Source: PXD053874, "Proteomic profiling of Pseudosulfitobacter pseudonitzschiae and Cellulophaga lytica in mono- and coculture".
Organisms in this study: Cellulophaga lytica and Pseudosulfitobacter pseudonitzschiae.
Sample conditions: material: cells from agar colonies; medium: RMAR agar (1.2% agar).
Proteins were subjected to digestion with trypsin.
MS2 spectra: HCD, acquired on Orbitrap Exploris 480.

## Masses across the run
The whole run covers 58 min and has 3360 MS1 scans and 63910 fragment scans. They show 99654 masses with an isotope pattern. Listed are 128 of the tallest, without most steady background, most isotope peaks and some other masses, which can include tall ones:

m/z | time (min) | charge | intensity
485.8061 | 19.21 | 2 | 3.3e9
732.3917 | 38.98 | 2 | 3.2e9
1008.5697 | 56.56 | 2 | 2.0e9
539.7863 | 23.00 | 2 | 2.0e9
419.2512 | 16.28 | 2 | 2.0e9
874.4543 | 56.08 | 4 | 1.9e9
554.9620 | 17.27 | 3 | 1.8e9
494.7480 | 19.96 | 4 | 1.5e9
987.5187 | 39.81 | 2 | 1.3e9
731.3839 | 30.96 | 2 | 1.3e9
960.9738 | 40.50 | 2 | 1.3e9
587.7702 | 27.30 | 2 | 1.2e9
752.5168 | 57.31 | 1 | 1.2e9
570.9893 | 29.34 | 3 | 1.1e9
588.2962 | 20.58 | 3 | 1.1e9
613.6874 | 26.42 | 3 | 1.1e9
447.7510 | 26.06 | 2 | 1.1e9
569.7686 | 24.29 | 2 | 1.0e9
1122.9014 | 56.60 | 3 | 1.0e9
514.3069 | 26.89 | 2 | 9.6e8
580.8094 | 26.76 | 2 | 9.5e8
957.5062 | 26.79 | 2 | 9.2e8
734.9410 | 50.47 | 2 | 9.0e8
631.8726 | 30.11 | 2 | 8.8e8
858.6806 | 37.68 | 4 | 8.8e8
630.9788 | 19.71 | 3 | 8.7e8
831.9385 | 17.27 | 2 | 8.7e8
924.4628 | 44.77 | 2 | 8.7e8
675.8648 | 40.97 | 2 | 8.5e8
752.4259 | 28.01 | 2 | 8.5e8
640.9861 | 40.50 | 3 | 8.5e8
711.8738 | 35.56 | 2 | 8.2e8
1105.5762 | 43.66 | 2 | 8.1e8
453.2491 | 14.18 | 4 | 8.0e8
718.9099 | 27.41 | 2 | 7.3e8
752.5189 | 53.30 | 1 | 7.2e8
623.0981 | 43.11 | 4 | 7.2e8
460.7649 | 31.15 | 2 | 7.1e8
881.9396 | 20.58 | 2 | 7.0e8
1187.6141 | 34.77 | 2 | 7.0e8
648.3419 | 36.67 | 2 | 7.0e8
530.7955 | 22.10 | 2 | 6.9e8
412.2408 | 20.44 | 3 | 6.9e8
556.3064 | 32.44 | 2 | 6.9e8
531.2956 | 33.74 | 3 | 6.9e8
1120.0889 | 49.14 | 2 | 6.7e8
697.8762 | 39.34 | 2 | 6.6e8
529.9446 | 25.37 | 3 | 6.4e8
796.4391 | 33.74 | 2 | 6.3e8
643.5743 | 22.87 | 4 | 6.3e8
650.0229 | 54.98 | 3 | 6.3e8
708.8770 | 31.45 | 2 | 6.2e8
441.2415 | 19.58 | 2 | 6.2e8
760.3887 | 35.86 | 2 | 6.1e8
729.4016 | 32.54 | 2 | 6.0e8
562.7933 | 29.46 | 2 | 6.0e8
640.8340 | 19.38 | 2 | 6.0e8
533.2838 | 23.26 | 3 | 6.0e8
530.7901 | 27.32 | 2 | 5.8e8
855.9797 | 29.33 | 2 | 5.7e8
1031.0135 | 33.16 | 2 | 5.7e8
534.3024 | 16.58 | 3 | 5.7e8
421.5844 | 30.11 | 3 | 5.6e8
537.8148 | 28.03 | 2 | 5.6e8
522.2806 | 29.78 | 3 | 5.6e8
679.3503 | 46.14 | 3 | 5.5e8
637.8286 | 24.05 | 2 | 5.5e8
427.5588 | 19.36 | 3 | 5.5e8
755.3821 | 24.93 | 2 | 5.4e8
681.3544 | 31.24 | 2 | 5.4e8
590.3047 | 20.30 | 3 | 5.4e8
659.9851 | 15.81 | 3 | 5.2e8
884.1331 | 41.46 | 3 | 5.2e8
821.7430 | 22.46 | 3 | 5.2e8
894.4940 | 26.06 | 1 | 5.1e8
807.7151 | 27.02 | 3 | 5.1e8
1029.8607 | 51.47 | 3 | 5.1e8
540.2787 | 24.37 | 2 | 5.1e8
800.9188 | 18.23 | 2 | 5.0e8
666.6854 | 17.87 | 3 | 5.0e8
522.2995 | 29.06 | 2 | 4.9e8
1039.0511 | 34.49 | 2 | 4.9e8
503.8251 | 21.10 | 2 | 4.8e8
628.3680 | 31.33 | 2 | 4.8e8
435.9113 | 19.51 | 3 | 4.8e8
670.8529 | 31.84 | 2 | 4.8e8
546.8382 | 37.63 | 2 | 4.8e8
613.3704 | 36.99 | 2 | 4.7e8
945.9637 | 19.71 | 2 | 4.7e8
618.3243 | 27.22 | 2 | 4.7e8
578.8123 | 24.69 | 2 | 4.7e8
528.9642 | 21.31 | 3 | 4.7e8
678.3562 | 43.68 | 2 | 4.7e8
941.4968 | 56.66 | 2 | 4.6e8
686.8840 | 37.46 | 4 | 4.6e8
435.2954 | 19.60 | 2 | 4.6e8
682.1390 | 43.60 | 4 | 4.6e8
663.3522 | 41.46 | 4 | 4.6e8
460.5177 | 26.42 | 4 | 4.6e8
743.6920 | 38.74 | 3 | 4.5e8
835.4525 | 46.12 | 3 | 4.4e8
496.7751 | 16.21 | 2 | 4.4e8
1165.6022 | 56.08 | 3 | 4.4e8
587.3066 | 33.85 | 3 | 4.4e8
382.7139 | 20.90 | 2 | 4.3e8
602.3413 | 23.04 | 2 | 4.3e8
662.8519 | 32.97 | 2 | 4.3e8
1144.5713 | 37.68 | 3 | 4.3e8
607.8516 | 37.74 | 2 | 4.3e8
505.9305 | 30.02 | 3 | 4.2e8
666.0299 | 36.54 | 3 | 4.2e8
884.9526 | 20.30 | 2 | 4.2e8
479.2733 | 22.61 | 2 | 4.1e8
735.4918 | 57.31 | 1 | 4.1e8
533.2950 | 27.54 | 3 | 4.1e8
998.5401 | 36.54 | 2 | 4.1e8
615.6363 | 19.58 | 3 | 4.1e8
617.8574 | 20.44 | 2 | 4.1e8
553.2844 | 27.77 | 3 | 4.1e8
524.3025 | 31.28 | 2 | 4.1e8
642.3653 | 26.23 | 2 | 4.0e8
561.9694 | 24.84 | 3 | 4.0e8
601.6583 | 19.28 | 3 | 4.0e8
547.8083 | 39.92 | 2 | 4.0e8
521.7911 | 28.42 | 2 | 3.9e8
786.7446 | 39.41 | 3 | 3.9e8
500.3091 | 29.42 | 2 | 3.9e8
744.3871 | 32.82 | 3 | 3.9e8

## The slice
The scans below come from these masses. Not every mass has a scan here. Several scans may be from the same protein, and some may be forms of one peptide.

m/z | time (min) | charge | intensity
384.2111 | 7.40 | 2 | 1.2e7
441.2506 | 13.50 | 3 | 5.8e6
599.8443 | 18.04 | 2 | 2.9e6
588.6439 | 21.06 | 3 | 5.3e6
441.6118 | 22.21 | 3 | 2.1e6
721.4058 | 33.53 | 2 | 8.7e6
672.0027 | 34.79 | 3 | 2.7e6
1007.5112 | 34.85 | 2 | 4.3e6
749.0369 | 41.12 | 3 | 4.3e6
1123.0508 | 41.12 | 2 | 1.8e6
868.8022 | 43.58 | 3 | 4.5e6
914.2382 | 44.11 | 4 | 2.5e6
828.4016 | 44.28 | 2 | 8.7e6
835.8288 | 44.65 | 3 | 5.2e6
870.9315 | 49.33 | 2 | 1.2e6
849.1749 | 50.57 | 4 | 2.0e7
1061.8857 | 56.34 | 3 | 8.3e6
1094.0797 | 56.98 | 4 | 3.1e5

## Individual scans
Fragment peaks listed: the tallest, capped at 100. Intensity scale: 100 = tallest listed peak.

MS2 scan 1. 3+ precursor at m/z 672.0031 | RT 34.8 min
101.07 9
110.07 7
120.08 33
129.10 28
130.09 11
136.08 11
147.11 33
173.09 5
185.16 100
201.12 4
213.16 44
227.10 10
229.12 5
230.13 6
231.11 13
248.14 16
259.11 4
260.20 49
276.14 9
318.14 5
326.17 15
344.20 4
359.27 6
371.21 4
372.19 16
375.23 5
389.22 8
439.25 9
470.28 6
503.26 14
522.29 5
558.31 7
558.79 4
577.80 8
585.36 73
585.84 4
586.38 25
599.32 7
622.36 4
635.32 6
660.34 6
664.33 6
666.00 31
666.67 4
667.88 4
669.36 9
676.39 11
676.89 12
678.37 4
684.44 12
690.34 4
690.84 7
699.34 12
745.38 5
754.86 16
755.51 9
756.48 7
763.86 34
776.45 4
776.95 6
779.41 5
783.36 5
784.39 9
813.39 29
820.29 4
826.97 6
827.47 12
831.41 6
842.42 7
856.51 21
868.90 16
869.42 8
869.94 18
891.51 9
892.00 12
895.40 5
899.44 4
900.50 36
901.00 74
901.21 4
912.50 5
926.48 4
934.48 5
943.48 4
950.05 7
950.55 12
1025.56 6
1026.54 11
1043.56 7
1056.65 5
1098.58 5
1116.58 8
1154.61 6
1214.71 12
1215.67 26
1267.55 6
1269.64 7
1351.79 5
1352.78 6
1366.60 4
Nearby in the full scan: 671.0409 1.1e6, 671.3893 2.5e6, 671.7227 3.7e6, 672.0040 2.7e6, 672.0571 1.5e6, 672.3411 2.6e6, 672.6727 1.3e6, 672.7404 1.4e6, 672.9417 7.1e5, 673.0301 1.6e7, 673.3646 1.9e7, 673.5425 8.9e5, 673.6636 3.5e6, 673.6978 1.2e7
Interpreted peaks:
260.20  y2
763.86  y13^2
147.11  y1
120.08  immonium F
666.00  parent-18^3
813.39  y14^2
129.10  y1-18
869.94  y15^2
372.19  b3-17
754.86  y13-18^2
868.90  b15-18^2
248.14  a2
699.34  y12^2
130.09  y1-17
1026.54  y8
669.36  y5
784.39  y6
101.07  a1
276.14  b2
389.22  b3
577.80  y10^2
842.42  b7-18
690.84  y12-17^2
1269.64  y11
599.32  b5-18
470.28  b4-18
1154.61  y10
664.33  b12-18^2
635.32  y11^2
912.50  y7
934.48  y16-18^2
375.23  y3
745.38  b6
522.29  y4
371.21  b3-18
690.34  y12-18^2
943.48  y16^2
899.44  b8-18
259.11  b2-17
Candidate peptides:
- QFLVEQDGANKDFFDIK, probability 99%
From: Putative CBS domain and cyclic nucleotide-regulated nucleotidyltransferase (Celly_2061, F0REA8)
Apparently also in the isolation window: IVFTSLHGTSITAVPEVLK, 3+, precursor 671.39. Ions: b2 213.16, y3 359.27, y5 585.36, y6 684.44, y8 856.51, b10 1043.56, y12 1214.71

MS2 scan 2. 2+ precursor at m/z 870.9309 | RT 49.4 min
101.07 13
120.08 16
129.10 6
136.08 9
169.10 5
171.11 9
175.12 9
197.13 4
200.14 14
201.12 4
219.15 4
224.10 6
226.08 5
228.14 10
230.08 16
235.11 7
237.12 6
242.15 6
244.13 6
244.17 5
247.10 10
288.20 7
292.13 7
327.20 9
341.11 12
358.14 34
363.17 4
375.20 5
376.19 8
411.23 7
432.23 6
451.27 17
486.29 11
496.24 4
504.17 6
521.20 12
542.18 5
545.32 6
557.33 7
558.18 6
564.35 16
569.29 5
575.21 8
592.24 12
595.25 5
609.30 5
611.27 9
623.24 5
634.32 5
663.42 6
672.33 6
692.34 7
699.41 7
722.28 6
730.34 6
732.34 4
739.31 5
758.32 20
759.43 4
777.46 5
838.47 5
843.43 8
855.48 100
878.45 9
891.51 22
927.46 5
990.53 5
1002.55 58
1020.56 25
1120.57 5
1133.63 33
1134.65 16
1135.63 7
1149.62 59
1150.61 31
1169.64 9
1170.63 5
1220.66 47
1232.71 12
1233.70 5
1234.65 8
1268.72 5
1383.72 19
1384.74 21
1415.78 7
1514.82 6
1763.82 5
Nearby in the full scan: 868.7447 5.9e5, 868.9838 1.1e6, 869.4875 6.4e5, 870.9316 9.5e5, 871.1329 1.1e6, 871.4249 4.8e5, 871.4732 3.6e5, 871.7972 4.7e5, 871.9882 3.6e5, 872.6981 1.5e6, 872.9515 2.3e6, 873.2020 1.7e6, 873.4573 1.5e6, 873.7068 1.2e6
Interpreted peaks:
855.48  y8
1149.62  y10
1002.55  y9
1220.66  y11
358.14  b3
1383.72  y12
230.08  b2
120.08  immonium F
101.07  immonium Q
521.20  b4
341.11  b3-17
592.24  b5
175.12  y1
136.08  immonium Y
575.21  b5-17
235.11  int(YA)
292.13  int(QY)
545.32  y4
432.23  y3
504.17  b4-17
722.28  b6-17
739.31  b6
169.10  int(PA)
363.17  int(QYA)
Candidate peptides:
- DNQYAFFPAAALAWR, probability 99%
From: TonB-dependent receptor plug (Celly_1216, F0RG78)
Apparently also in the isolation window: NIVFVEELVAAAPEIK, 2+, precursor 871.49. Ions: b2 228.14, b3 327.20, y4 486.29, y5 557.33, y7 699.41, y11 1169.64, y13 1415.78

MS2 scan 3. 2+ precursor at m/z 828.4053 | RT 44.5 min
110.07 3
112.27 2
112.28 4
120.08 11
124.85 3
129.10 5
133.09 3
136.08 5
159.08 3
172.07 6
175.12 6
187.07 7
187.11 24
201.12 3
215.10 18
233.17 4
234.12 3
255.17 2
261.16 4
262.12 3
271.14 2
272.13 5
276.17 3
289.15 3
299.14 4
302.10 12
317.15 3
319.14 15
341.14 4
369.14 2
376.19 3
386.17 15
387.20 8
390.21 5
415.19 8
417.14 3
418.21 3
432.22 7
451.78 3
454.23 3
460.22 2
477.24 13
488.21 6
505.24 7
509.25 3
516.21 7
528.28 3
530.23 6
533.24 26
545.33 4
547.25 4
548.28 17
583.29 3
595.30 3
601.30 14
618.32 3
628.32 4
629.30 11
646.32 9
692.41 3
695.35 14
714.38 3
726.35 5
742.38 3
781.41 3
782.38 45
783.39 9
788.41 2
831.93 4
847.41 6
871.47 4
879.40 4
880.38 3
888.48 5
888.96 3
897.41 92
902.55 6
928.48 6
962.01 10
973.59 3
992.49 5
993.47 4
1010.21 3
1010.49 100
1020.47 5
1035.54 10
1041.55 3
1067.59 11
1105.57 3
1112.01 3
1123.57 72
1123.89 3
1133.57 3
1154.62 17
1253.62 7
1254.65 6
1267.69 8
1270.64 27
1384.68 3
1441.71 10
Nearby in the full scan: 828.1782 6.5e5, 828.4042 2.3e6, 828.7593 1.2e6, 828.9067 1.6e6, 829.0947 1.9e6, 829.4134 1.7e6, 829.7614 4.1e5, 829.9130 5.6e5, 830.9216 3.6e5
Interpreted peaks:
1010.49  y9
897.41  y8
1123.57  y10
782.38  y7
1270.64  y11
533.24  b5
187.11  a2
215.10  b2
548.28  y5
386.17  b4
319.14  int(GNF)
695.35  y6
477.24  y4
120.08  immonium F
629.30  b6-17
1441.71  y13
646.32  b6
505.24  a5
516.21  b5-17
432.22  int(GNFL)
1253.62  y11-17
172.07  int(GN)
175.12  y1
272.13  b3
390.21  y3
992.49  y9-18
879.40  y8-18
261.16  int(FL)
628.32  b6-18
233.17  int(FL-28)
993.47  y9-17
159.08  int(AS)
234.12  int(NF-28)
418.21  int(VGNF)
276.17  y2
1384.68  y12
880.38  y8-17
742.38  b7-17
1105.57  y10-18
262.12  int(NF)
369.14  b4-17
460.22  y4-17
271.14  int(VGN)
Candidate peptides:
- DVGNFLIDSFASNTR, probability 99%
From: Putative CBS domain and cyclic nucleotide-regulated nucleotidyltransferase (Celly_2061, F0REA8)
Apparently also in the isolation window: GEDLFFLSNGHISPVYYSVLAR, 3+, precursor 828.76. Ions: b2 187.07, b3 302.10, y7 871.47, y9 1067.59, y10 1154.62

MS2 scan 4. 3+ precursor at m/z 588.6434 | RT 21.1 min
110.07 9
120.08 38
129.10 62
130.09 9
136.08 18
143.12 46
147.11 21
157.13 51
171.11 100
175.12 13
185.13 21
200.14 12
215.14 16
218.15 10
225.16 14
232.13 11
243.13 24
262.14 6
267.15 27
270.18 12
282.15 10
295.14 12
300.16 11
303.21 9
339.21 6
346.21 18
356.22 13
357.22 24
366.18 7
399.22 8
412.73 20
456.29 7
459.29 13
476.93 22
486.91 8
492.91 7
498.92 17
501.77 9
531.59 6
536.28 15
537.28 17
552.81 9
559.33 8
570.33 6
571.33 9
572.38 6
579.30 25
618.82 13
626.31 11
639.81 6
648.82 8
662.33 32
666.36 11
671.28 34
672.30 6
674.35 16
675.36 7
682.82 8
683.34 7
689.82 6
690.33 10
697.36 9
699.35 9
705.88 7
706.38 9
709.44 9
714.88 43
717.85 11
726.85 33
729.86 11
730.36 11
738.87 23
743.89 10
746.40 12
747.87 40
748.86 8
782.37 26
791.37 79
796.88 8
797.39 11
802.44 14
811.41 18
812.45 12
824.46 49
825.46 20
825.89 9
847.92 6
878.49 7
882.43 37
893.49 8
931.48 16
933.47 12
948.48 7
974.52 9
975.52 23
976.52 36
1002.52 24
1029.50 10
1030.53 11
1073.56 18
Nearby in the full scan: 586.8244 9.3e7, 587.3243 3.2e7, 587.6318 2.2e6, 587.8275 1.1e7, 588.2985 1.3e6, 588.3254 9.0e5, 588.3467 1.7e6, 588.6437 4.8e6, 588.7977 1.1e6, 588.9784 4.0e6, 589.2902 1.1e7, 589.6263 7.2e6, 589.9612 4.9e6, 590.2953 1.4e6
Interpreted peaks: none made
Candidate peptides: unidentified
A peptide near this m/z would explain some peaks: ALEESYAAEKDAELAR, 3+, precursor 589.29. Ions: y1 175.12, b2 185.13, y6 674.35, y7 802.44, y8 931.48, y9 1002.52, y10 1073.56

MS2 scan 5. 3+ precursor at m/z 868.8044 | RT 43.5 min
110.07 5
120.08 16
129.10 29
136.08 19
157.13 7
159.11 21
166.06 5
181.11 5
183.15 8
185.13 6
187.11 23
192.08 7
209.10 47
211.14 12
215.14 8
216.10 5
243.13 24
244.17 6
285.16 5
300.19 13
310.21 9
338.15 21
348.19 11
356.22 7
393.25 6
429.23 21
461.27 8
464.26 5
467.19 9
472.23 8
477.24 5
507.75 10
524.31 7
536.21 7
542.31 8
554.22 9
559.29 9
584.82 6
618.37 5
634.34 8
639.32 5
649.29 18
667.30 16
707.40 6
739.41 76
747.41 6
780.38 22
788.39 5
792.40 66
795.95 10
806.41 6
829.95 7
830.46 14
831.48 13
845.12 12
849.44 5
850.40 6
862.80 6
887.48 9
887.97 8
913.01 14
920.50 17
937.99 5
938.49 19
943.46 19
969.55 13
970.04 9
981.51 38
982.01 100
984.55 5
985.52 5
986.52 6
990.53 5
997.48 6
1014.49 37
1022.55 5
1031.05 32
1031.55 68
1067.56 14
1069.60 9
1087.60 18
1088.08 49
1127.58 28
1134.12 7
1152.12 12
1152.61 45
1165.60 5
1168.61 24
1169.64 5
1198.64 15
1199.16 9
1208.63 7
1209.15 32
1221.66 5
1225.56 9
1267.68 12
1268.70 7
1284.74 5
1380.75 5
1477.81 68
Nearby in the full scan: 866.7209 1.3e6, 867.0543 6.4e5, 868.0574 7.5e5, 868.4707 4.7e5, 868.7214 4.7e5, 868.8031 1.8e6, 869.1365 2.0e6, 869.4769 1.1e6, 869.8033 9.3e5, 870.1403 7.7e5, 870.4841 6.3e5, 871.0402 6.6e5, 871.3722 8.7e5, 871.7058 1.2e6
Interpreted peaks:
739.41  y13^2
1477.81  y13
792.40  y7
209.10  b2
1014.49  b9
1127.58  b10
1168.61  y10
780.38  b7
338.15  b3
943.46  b8
136.08  immonium Y
649.29  b6-18
920.50  y8
667.30  b6
120.08  immonium F
1198.64  y21^2
913.01  y16^2
1067.56  y9
969.55  y17^2
831.48  y15^2
1267.68  y11
211.14  int(IP)
845.12  y22^3
348.19  int(LYA)
795.95  y14^2
507.75  b9^2
467.19  b4
554.22  b5
1069.60  y19^2
310.21  int(PIV)
634.34  y11^2
461.27  int(ILYA)
472.23  b8^2
183.15  int(IP-28)
1134.12  y20^2
157.13  int(AI-28)
536.21  b5-18
584.82  y10^2
862.80  parent-18^3
185.13  int(AI)
110.07  immonium H
181.11  a2
1380.75  y12
477.24  y4
Candidate peptides:
- AHEESILYAIPIVTFKPFATSNR, probability 99%
From: Putative CBS domain and cyclic nucleotide-regulated nucleotidyltransferase (Celly_2061, F0REA8)

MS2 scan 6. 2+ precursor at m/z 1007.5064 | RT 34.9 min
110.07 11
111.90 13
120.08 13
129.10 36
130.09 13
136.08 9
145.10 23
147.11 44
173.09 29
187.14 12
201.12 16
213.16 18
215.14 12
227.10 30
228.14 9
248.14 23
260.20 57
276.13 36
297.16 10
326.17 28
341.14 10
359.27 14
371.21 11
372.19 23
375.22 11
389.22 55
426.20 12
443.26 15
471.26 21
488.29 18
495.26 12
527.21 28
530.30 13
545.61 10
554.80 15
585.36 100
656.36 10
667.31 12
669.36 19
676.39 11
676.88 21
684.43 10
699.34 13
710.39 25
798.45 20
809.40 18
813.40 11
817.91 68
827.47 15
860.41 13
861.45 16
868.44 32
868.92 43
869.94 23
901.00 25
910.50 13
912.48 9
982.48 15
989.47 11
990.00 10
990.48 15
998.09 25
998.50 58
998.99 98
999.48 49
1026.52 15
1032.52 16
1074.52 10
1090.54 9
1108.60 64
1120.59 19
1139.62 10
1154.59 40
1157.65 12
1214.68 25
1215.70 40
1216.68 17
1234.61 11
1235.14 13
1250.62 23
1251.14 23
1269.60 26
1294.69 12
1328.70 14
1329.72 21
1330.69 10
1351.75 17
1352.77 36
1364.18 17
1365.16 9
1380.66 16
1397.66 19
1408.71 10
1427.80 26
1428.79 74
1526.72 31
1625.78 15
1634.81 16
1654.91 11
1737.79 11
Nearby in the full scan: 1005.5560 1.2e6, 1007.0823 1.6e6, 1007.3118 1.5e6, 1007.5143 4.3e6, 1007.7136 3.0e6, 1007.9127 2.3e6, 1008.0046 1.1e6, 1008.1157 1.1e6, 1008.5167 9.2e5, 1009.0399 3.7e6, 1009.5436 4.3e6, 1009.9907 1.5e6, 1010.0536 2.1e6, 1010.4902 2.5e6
The same neutral mass as scan 1, at another charge and at about the same time. Recurring here: scan 1's y3, y5, y7, y8, y10, y12^2, y14^2 and y15^2.
Interpreted peaks:
998.99  parent-17^2
998.50  parent-18^2
260.20  y2
389.22  b3
147.11  y1
1154.59  y10
129.10  y1-18
276.13  b2
1526.72  y13
1269.60  y11
869.94  y15^2
372.19  b3-17
248.14  a2
471.26  b4-17
669.36  y5
1397.66  y12
488.29  b4
1380.66  y12-17
1026.52  y8
1625.78  y14
120.08  immonium F
860.41  b7
130.09  y1-17
699.34  y12^2
813.40  y14^2
1737.79  b15-17
375.22  y3
371.21  b3-18
912.48  y7
Candidate peptides:
- QFLVEQDGANKDFFDIK, probability 99%
From: Putative CBS domain and cyclic nucleotide-regulated nucleotidyltransferase (Celly_2061, F0REA8)

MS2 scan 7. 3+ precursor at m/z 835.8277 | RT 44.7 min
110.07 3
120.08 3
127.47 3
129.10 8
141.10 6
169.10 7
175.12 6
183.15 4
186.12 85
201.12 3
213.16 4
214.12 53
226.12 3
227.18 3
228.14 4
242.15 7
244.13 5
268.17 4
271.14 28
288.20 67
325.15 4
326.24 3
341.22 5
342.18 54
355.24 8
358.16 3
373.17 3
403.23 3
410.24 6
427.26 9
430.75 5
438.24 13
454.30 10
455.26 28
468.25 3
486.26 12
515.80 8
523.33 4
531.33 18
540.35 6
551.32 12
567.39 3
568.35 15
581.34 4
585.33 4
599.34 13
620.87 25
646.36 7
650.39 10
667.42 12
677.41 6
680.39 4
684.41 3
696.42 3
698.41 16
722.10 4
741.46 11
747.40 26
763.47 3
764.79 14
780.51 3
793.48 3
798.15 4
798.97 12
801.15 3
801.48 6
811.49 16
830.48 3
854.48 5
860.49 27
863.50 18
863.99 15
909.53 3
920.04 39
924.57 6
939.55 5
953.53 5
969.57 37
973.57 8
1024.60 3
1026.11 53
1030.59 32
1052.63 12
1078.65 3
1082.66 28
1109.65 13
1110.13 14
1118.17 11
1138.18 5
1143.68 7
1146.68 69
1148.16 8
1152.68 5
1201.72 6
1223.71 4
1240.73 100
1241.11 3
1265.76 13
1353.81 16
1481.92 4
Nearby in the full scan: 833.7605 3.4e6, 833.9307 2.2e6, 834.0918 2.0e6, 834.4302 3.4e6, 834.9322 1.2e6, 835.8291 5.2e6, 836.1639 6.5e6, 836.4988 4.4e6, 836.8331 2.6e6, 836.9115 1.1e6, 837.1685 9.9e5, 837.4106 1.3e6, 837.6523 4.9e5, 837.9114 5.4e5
Interpreted peaks:
1240.73  y11
186.12  a2
1146.68  y21^2
288.20  y2
342.18  b4
214.12  b2
1026.11  y18^2
920.04  y16^2
969.57  y17^2
1030.59  y9
1082.66  y19^2
271.14  b3
455.26  b5
860.49  y7
747.40  y6
620.87  y11^2
531.33  y4
863.50  y15^2
1353.81  y12
568.35  b6
764.79  y21^3
438.24  b5-17
1265.76  b12
1109.65  b21^2
486.26  int(LEDK)
798.97  y14^2
667.42  b7
551.32  b6-17
741.46  y13^2
1118.17  y20^2
650.39  b7-17
427.26  a5
973.57  y8
515.80  y9^2
355.24  int(GAIL)
646.36  y5
242.15  int(GAI)
1143.68  y10
175.12  y1
540.35  a6
677.41  y12^2
430.75  y7^2
244.13  int(DK)
1138.18  y21-17^2
854.48  y15-18^2
341.22  int(VGAI)
1481.92  y13
213.16  int(LV)
325.15  b4-17
1223.71  y11-17
268.17  int(PIG)
228.14  int(VGA)
403.23  y3
326.24  int(ILV)
358.16  int(LED)
227.18  int(IL)
909.53  b9
373.17  int(EDK)
763.47  b8-17
780.51  b8
Candidate peptides:
- NVGAILVLEDKLPIGIITDKDLR, probability 99%
From: Putative CBS domain and cyclic nucleotide-regulated nucleotidyltransferase (Celly_2061, F0REA8)

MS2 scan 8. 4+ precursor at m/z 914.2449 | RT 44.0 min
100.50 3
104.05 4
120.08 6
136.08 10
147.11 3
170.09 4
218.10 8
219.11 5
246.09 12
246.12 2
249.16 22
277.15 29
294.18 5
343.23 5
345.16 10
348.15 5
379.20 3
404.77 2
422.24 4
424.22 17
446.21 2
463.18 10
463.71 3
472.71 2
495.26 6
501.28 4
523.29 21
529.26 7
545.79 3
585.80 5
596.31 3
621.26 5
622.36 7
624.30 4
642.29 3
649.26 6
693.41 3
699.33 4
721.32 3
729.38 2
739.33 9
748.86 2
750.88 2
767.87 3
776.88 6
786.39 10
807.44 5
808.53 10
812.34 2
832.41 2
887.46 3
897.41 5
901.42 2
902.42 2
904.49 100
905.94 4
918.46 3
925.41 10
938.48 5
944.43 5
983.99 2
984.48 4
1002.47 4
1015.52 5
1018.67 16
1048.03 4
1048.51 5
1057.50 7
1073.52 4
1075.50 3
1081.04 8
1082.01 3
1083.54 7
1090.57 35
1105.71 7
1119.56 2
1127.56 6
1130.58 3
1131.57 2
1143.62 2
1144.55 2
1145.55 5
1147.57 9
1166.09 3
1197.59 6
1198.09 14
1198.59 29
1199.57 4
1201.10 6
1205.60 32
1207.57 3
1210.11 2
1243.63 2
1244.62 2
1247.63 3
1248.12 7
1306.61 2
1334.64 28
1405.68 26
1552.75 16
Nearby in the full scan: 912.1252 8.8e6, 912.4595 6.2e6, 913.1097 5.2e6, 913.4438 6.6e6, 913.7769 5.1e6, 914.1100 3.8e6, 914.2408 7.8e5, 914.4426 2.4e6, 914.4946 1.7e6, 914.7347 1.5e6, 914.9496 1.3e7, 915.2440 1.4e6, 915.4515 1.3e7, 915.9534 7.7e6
Interpreted peaks:
1018.67  y10
808.53  y8
136.08  immonium Y
1081.04  b23^2
1105.71  y11
1057.50  b10
529.26  b10^2
1201.10  b26-17^2
343.23  y3
938.48  b20^2
585.80  b11^2
944.43  b9
1015.52  b22^2
104.05  immonium M
147.11  y1
1130.58  b24^2
1166.09  b25^2
463.71  b9-18^2
472.71  b9^2
404.77  y8^2
Candidate peptides:
- NAHTNGYSVIIAGAGGAAHLPGMVASMSPLPVIGVPVK, probability 90%
From: N5-carboxyaminoimidazole ribonucleotide mutase (purE, F0REF7)

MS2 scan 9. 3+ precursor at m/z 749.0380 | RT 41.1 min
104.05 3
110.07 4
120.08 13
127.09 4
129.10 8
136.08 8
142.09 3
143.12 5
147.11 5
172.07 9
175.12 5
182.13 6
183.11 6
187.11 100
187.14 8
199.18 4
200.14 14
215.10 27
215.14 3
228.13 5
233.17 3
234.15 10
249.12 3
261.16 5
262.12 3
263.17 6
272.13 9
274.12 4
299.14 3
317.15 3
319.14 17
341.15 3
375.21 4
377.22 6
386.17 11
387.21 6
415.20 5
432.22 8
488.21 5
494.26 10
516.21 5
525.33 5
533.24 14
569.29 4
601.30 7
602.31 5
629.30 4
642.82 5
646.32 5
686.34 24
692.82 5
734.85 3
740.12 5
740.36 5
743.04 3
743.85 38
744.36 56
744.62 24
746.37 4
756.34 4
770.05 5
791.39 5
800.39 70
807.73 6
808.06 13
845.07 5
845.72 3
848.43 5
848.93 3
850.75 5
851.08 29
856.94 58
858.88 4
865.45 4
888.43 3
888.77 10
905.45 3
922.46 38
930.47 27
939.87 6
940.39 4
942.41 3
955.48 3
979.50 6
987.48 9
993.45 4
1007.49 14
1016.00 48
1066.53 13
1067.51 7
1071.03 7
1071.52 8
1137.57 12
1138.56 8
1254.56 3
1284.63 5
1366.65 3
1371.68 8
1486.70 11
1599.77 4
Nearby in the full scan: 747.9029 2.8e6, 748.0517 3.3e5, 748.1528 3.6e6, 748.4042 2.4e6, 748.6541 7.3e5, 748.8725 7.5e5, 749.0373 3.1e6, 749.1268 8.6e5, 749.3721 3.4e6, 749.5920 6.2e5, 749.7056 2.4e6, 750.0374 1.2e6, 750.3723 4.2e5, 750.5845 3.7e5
Compared with scan 3, the neutral mass is about 589.30 Da heavier. Shared peaks include that scan's b2, b3, b4, b5 and b6. Shifted by that mass: scan 3's y2 to 865.45 (y7 here), y3 to 979.50 (y8 here), y4 to 1066.53 (y9 here), y5 to 1137.57 (y10 here), y6 to 1284.63 (y11 here).
Interpreted peaks:
187.11  a2
800.39  y14^2
856.94  y15^2
744.36  y13^2+i
1016.00  y18^2
743.85  y13^2
215.10  b2
930.47  y16^2
686.34  y12^2
319.14  int(GNF)
1007.49  y18-17^2
533.24  b5
120.08  immonium F
1066.53  y9
1137.57  y10
386.17  b4
1486.70  y13
494.26  y4
234.15  y2
987.48  y17^2
272.13  b3
172.07  int(GN)
129.10  y1-18
136.08  immonium Y
432.22  int(GNFL)
1371.68  y12
979.50  y8
848.43  y7-17
642.82  y11^2
791.39  y14-18^2
646.32  b6
261.16  int(FL)
1284.63  y11
516.21  b5-17
147.11  y1
865.45  y7
569.29  y10^2
1599.77  y14
375.21  int(NFL)
629.30  b6-17
734.85  y13-18^2
262.12  int(NF)
233.17  int(FL-28)
743.04  parent-18^3
Candidate peptides:
- DVGNFLIDSFASNTRNPYSK, probability 99%
From: Putative CBS domain and cyclic nucleotide-regulated nucleotidyltransferase (Celly_2061, F0REA8)

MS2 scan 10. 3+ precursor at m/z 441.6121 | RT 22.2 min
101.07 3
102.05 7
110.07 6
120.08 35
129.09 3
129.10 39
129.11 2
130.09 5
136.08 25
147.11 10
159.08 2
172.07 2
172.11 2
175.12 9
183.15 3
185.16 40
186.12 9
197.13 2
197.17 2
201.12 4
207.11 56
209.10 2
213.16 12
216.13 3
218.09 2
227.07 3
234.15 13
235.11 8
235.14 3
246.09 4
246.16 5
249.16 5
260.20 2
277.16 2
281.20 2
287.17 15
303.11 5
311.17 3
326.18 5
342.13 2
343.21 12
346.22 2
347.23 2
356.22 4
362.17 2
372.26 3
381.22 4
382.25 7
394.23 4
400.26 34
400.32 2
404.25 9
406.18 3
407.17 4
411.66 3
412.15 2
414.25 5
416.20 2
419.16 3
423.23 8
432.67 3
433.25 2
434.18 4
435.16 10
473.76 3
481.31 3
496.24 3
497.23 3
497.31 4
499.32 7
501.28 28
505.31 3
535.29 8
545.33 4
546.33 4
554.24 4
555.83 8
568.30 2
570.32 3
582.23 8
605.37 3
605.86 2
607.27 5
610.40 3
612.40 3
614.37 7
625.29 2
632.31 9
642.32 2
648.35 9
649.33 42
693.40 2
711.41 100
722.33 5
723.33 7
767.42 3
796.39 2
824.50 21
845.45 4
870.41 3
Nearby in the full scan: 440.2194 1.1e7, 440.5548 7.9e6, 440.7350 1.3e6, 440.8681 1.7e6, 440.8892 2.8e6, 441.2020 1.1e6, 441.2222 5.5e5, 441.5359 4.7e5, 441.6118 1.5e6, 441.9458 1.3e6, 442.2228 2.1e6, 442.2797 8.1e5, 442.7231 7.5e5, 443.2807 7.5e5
Interpreted peaks:
711.41  y7
185.16  a2
400.26  int(TGKL)
501.28  y5
824.50  y8
287.17  int(TGK)
213.16  b2
343.21  y3
175.12  y1
555.83  y11^2
614.37  y6
499.32  b5
246.16  y2
414.25  y4
326.18  y3-17
356.22  y7^2
481.31  b5-18
612.40  b6
605.37  y12^2
505.31  y10^2
172.11  y3^2
129.11  immonium R
693.40  y7-18
346.22  b7-18^2
Candidate peptides:
- IVTGKLPISAPAR, probability 99%
From: Putative CBS domain and cyclic nucleotide-regulated nucleotidyltransferase (Celly_2061, F0REA8)
Apparently also in the isolation window: SFNMGISK, 2+, precursor 442.22. Ions: y1 147.11, y2 234.15, b2 235.11, y3 347.23, y4 404.25, y5 535.29, y6 649.33

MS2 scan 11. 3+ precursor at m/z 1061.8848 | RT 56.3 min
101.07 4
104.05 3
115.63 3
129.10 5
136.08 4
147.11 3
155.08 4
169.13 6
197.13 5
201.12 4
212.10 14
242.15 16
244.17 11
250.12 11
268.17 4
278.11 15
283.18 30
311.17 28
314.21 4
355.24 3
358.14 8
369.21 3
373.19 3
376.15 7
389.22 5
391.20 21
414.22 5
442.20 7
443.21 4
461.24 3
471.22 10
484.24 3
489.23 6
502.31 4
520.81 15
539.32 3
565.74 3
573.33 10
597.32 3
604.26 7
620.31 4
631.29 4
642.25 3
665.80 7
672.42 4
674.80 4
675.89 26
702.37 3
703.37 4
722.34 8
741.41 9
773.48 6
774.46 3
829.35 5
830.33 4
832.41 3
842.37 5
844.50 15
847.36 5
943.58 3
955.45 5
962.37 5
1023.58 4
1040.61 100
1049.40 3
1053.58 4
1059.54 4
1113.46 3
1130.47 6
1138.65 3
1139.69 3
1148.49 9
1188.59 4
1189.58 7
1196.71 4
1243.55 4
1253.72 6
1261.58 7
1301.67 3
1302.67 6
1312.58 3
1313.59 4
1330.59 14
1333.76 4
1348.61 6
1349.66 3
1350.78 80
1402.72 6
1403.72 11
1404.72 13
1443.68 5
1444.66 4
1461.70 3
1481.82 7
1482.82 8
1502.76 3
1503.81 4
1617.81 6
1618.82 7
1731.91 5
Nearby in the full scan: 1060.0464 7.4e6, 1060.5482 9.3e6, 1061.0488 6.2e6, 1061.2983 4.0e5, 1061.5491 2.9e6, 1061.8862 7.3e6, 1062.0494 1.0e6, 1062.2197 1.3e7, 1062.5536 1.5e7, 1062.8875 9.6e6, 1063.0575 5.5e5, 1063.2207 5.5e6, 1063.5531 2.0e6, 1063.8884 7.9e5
Interpreted peaks:
1040.61  y11
1350.78  y15
311.17  int(PGGV)
675.89  y15^2
242.15  int(LQ)
520.81  y11^2
844.50  y9
212.10  int(PGG)
1330.59  b13-18
573.33  y6
471.22  b5-18
1148.49  b11
741.41  y16^2
358.14  b4-18
1482.82  y16+i
604.26  b6
1481.82  y16
376.15  b4
1261.58  b12
1253.72  y14
1348.61  b13
1130.47  b11-18
489.23  b5
169.13  int(VP-28)
1443.68  b14-18
847.36  b8
389.22  y4
197.13  int(VP)
962.37  b9
129.10  y1-18
829.35  b8-18
1023.58  y11-17
1196.71  y13
1333.76  y15-17
101.07  immonium Q
155.08  int(PG)
1444.66  b14-17
201.12  y2-17
830.33  b8-17
1243.55  b12-18
314.21  int(LSI)
268.17  int(PVA)
672.42  y7
502.31  y5
1139.69  y12
1049.40  b10
1461.70  b14
461.24  a5
373.19  int(LQM)
369.21  int(PVAT)
147.11  y1
104.05  immonium M
539.32  int(PVATVA)
Candidate peptides:
- SSNSIDGWDSVLSILQMPGGVPVATVALNGAK, probability 99%
From: N5-carboxyaminoimidazole ribonucleotide mutase (purE, F0REF7)

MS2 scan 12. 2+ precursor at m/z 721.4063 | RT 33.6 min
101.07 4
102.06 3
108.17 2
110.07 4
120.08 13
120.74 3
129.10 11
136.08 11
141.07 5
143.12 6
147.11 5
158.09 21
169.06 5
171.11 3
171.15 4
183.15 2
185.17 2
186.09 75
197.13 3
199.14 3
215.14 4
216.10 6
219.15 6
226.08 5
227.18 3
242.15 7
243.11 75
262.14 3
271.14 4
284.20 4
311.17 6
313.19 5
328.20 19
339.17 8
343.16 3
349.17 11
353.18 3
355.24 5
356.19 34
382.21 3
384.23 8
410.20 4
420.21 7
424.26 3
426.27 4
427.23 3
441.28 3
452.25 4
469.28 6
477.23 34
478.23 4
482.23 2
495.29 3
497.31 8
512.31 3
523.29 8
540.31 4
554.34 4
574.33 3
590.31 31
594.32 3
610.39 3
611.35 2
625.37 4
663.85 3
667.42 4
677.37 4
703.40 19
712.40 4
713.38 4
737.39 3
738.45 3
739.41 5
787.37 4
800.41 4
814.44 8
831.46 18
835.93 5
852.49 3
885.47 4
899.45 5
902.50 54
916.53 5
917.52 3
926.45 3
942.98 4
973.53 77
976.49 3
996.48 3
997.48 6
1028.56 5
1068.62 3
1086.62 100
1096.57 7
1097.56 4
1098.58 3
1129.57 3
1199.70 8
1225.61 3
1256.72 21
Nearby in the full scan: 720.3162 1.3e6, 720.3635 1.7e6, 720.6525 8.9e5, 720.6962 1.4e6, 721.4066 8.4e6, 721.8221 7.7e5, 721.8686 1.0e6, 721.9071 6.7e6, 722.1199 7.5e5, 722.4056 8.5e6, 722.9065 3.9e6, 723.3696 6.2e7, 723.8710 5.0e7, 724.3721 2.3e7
Interpreted peaks:
1086.62  y11
973.53  y10
186.09  b2
243.11  b3
902.50  y9
477.23  y5
356.19  b4
590.31  y6
1256.72  y13
158.09  a2
703.40  y7
328.20  a4
831.46  y8
349.17  y3
129.10  y1-18
1199.70  y12
384.23  int(LAAQ)
814.44  y8-17
339.17  b4-17
523.29  b6-17
420.21  y4
242.15  int(QI)
143.12  int(GI-28)
216.10  int(GAS)
469.28  b5
355.24  int(QII)
147.11  y1
169.06  b2-17
226.08  b3-17
313.19  int(AQI)
739.41  b8
540.31  b6
101.07  immonium Q
271.14  int(AAQ)
284.20  int(GIL)
712.40  parent-18^2
885.47  y9-17
171.11  int(GI)
441.28  a5
262.14  y2
227.18  int(IL)
594.32  b7-17
852.49  b9
611.35  b7
Candidate peptides:
- NAGILAAQIIGASDK, probability 99%
From: N5-carboxyaminoimidazole ribonucleotide mutase (purE, F0REF7)

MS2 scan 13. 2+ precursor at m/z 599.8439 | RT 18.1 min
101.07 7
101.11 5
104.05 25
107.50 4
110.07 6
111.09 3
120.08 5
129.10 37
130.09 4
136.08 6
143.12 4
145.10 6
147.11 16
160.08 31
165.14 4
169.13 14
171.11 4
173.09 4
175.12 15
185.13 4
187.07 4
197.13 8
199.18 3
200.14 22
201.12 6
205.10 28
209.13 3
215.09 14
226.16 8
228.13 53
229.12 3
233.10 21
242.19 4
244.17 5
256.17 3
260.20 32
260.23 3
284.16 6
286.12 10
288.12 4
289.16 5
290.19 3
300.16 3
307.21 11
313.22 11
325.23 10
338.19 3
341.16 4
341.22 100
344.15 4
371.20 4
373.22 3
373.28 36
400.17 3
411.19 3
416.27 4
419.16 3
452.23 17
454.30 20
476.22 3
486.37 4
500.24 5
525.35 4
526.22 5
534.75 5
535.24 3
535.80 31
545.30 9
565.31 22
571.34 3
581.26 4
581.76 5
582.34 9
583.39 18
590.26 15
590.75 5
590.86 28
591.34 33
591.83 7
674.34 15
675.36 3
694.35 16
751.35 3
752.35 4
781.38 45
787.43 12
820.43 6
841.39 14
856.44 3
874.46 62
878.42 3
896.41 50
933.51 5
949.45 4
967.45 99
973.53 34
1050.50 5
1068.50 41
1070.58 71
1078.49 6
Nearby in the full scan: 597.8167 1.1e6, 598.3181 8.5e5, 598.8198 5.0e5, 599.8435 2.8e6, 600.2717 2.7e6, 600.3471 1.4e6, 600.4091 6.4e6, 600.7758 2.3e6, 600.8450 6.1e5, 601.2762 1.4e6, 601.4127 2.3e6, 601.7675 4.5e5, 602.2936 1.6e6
Interpreted peaks:
1070.58  y10
874.46  y8
973.53  y9
591.34  parent-17^2
535.80  y10^2
175.12  y1
674.34  y6
787.43  y7
307.21  b3-18
325.23  b3
545.30  y5
226.16  b2
284.16  int(PVS)
101.11  a1
416.27  y4
371.20  int(EVAA)
525.35  b5
300.16  int(EVA)
209.13  b2-17
Candidate peptides:
- KPVSLEEVAAR, probability 99%
From: dolichyl-phosphate beta-glucosyltransferase (Celly_1227, F0RG89)
Apparently also in the isolation window: MTADSELYNR, 2+, precursor 600.27. Ions: b2 233.10, y2 289.16, b4 419.16, y3 452.23, y4 565.31, y5 694.35, y6 781.38, y7 896.41, y8 967.45, y9 1068.50

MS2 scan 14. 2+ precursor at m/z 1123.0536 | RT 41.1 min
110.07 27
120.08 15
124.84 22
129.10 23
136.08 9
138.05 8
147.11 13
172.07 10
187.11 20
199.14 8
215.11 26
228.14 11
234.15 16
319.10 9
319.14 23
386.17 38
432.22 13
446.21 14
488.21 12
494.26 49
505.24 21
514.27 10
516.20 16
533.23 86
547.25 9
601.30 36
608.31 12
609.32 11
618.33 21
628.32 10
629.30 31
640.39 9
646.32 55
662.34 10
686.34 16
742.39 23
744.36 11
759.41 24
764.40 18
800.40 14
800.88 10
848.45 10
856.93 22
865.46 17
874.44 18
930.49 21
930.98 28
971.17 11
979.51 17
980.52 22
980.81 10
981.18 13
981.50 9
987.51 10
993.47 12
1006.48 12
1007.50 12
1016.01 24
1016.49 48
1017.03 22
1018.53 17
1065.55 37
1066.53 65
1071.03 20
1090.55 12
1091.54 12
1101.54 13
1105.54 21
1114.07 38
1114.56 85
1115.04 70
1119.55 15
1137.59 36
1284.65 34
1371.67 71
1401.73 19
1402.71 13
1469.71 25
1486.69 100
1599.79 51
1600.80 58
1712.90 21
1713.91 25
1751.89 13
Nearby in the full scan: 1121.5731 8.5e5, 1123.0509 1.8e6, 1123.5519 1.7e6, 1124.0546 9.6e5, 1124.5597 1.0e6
Same neutral mass as scan 9, at another charge and at about the same time. Shared peaks include scan 9's y12, y12^2, y13, y14, y14^2, y15^2, y16^2 and y18^2.
Interpreted peaks:
1486.69  y13
533.23  b5
1114.56  parent-17^2
1371.67  y12
1066.53  y9
1600.80  y14+i
646.32  b6
1599.79  y14
494.26  y4
386.17  b4
1114.07  parent-18^2
1065.55  y19^2
1137.59  y10
1284.65  y11
629.30  b6-17
930.98  y16^2+i
215.11  b2
1713.91  y15+i
759.41  b7
1016.01  y18^2
742.39  b7-17
319.14  int(GNF)
129.10  y1-18
856.93  y15^2
930.49  y16^2
618.33  a6
505.24  a5
1712.90  y15
187.11  a2
874.44  b8
764.40  y6
979.51  y8
865.46  y7
234.15  y2
686.34  y12^2
516.20  b5-17
1119.55  y10-18
120.08  immonium F
800.40  y14^2
147.11  y1
1007.50  y18-17^2
608.31  y5
1006.48  b18^2
987.51  y17^2
628.32  b6-18
848.45  y7-17
172.07  int(GN)
136.08  immonium Y
Candidate peptides:
- DVGNFLIDSFASNTRNPYSK, probability 99%
From: Putative CBS domain and cyclic nucleotide-regulated nucleotidyltransferase (Celly_2061, F0REA8)

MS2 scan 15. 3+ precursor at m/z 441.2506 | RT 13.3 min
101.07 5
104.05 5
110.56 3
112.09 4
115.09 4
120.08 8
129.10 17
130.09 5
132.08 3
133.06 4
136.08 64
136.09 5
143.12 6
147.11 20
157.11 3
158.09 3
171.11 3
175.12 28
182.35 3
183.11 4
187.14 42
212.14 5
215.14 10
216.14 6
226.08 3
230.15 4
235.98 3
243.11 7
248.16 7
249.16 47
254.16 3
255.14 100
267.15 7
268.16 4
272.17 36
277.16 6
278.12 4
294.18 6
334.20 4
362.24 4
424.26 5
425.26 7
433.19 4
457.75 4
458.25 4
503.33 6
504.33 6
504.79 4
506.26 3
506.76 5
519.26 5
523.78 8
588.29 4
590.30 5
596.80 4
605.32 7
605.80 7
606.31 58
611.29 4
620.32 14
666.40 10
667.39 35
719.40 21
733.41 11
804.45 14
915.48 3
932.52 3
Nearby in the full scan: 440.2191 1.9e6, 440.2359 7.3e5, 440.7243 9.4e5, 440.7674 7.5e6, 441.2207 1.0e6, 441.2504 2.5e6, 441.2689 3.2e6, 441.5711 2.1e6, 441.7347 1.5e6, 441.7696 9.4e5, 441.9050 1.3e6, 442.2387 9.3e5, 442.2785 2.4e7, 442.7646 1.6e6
Interpreted peaks: none made
Candidate peptides: unknown

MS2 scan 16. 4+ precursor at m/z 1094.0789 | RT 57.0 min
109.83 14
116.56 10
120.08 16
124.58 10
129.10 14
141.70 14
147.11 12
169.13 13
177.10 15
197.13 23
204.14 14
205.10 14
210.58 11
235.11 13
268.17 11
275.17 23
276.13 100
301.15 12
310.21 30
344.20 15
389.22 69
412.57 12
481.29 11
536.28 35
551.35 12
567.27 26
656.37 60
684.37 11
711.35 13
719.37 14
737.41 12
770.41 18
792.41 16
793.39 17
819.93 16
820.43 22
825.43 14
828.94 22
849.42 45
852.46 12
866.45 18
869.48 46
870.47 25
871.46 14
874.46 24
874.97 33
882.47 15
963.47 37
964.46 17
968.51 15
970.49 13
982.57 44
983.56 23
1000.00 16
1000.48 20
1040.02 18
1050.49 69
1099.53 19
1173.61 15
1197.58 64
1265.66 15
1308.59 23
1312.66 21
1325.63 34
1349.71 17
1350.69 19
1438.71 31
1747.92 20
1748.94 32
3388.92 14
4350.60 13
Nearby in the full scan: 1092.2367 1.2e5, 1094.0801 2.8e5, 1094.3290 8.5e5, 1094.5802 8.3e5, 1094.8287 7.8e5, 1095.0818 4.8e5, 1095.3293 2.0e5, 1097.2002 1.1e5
Interpreted peaks: none made
Candidate peptides: not identified

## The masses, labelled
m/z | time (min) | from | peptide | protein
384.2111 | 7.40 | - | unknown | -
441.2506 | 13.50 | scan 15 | unknown | -
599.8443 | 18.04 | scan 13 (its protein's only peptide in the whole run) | KPVSLEEVAAR | dolichyl-phosphate beta-glucosyltransferase (F0RG89) (rests on one peptide)
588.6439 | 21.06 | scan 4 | unknown | -
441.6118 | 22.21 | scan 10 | IVTGKLPISAPAR | Putative CBS domain and cyclic nucleotide-regulated nucleotidyltransferase (F0REA8)
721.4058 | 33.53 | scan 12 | NAGILAAQIIGASDK | purE
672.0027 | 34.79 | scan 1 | QFLVEQDGANKDFFDIK | Putative CBS domain and cyclic nucleotide-regulated nucleotidyltransferase (F0REA8)
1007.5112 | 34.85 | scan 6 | QFLVEQDGANKDFFDIK | Putative CBS domain and cyclic nucleotide-regulated nucleotidyltransferase (F0REA8)
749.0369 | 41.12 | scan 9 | DVGNFLIDSFASNTRNPYSK | Putative CBS domain and cyclic nucleotide-regulated nucleotidyltransferase (F0REA8)
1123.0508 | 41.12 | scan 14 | DVGNFLIDSFASNTRNPYSK | Putative CBS domain and cyclic nucleotide-regulated nucleotidyltransferase (F0REA8)
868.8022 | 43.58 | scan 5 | AHEESILYAIPIVTFKPFATSNR | Putative CBS domain and cyclic nucleotide-regulated nucleotidyltransferase (F0REA8)
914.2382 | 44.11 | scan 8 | NAHTNGYSVIIAGAGGAAHLPGMVASMSPLPVIGVPVK | purE
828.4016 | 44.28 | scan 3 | DVGNFLIDSFASNTR | Putative CBS domain and cyclic nucleotide-regulated nucleotidyltransferase (F0REA8)
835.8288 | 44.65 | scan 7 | NVGAILVLEDKLPIGIITDKDLR | Putative CBS domain and cyclic nucleotide-regulated nucleotidyltransferase (F0REA8)
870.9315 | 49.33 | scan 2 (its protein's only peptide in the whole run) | DNQYAFFPAAALAWR | TonB-dependent receptor plug (F0RG78) (rests on one peptide)
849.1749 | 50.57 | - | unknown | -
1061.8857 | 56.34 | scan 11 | SSNSIDGWDSVLSILQMPGGVPVATVALNGAK | purE
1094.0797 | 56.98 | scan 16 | unknown | -

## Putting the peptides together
- Scans 1, 3, 5, 6, 7, 9, 10 and 14: 6 peptides of Putative CBS domain and cyclic nucleotide-regulated nucleotidyltransferase (Celly_2061, F0REA8). These scans cover residues 101-143, 197-219, 222-234 and 514-530 of its 640 residues.
- Scans 8, 11 and 12: 3 peptides of N5-carboxyaminoimidazole ribonucleotide mutase (purE, F0REF7). These scans cover residues 51-135 of its 161 residues.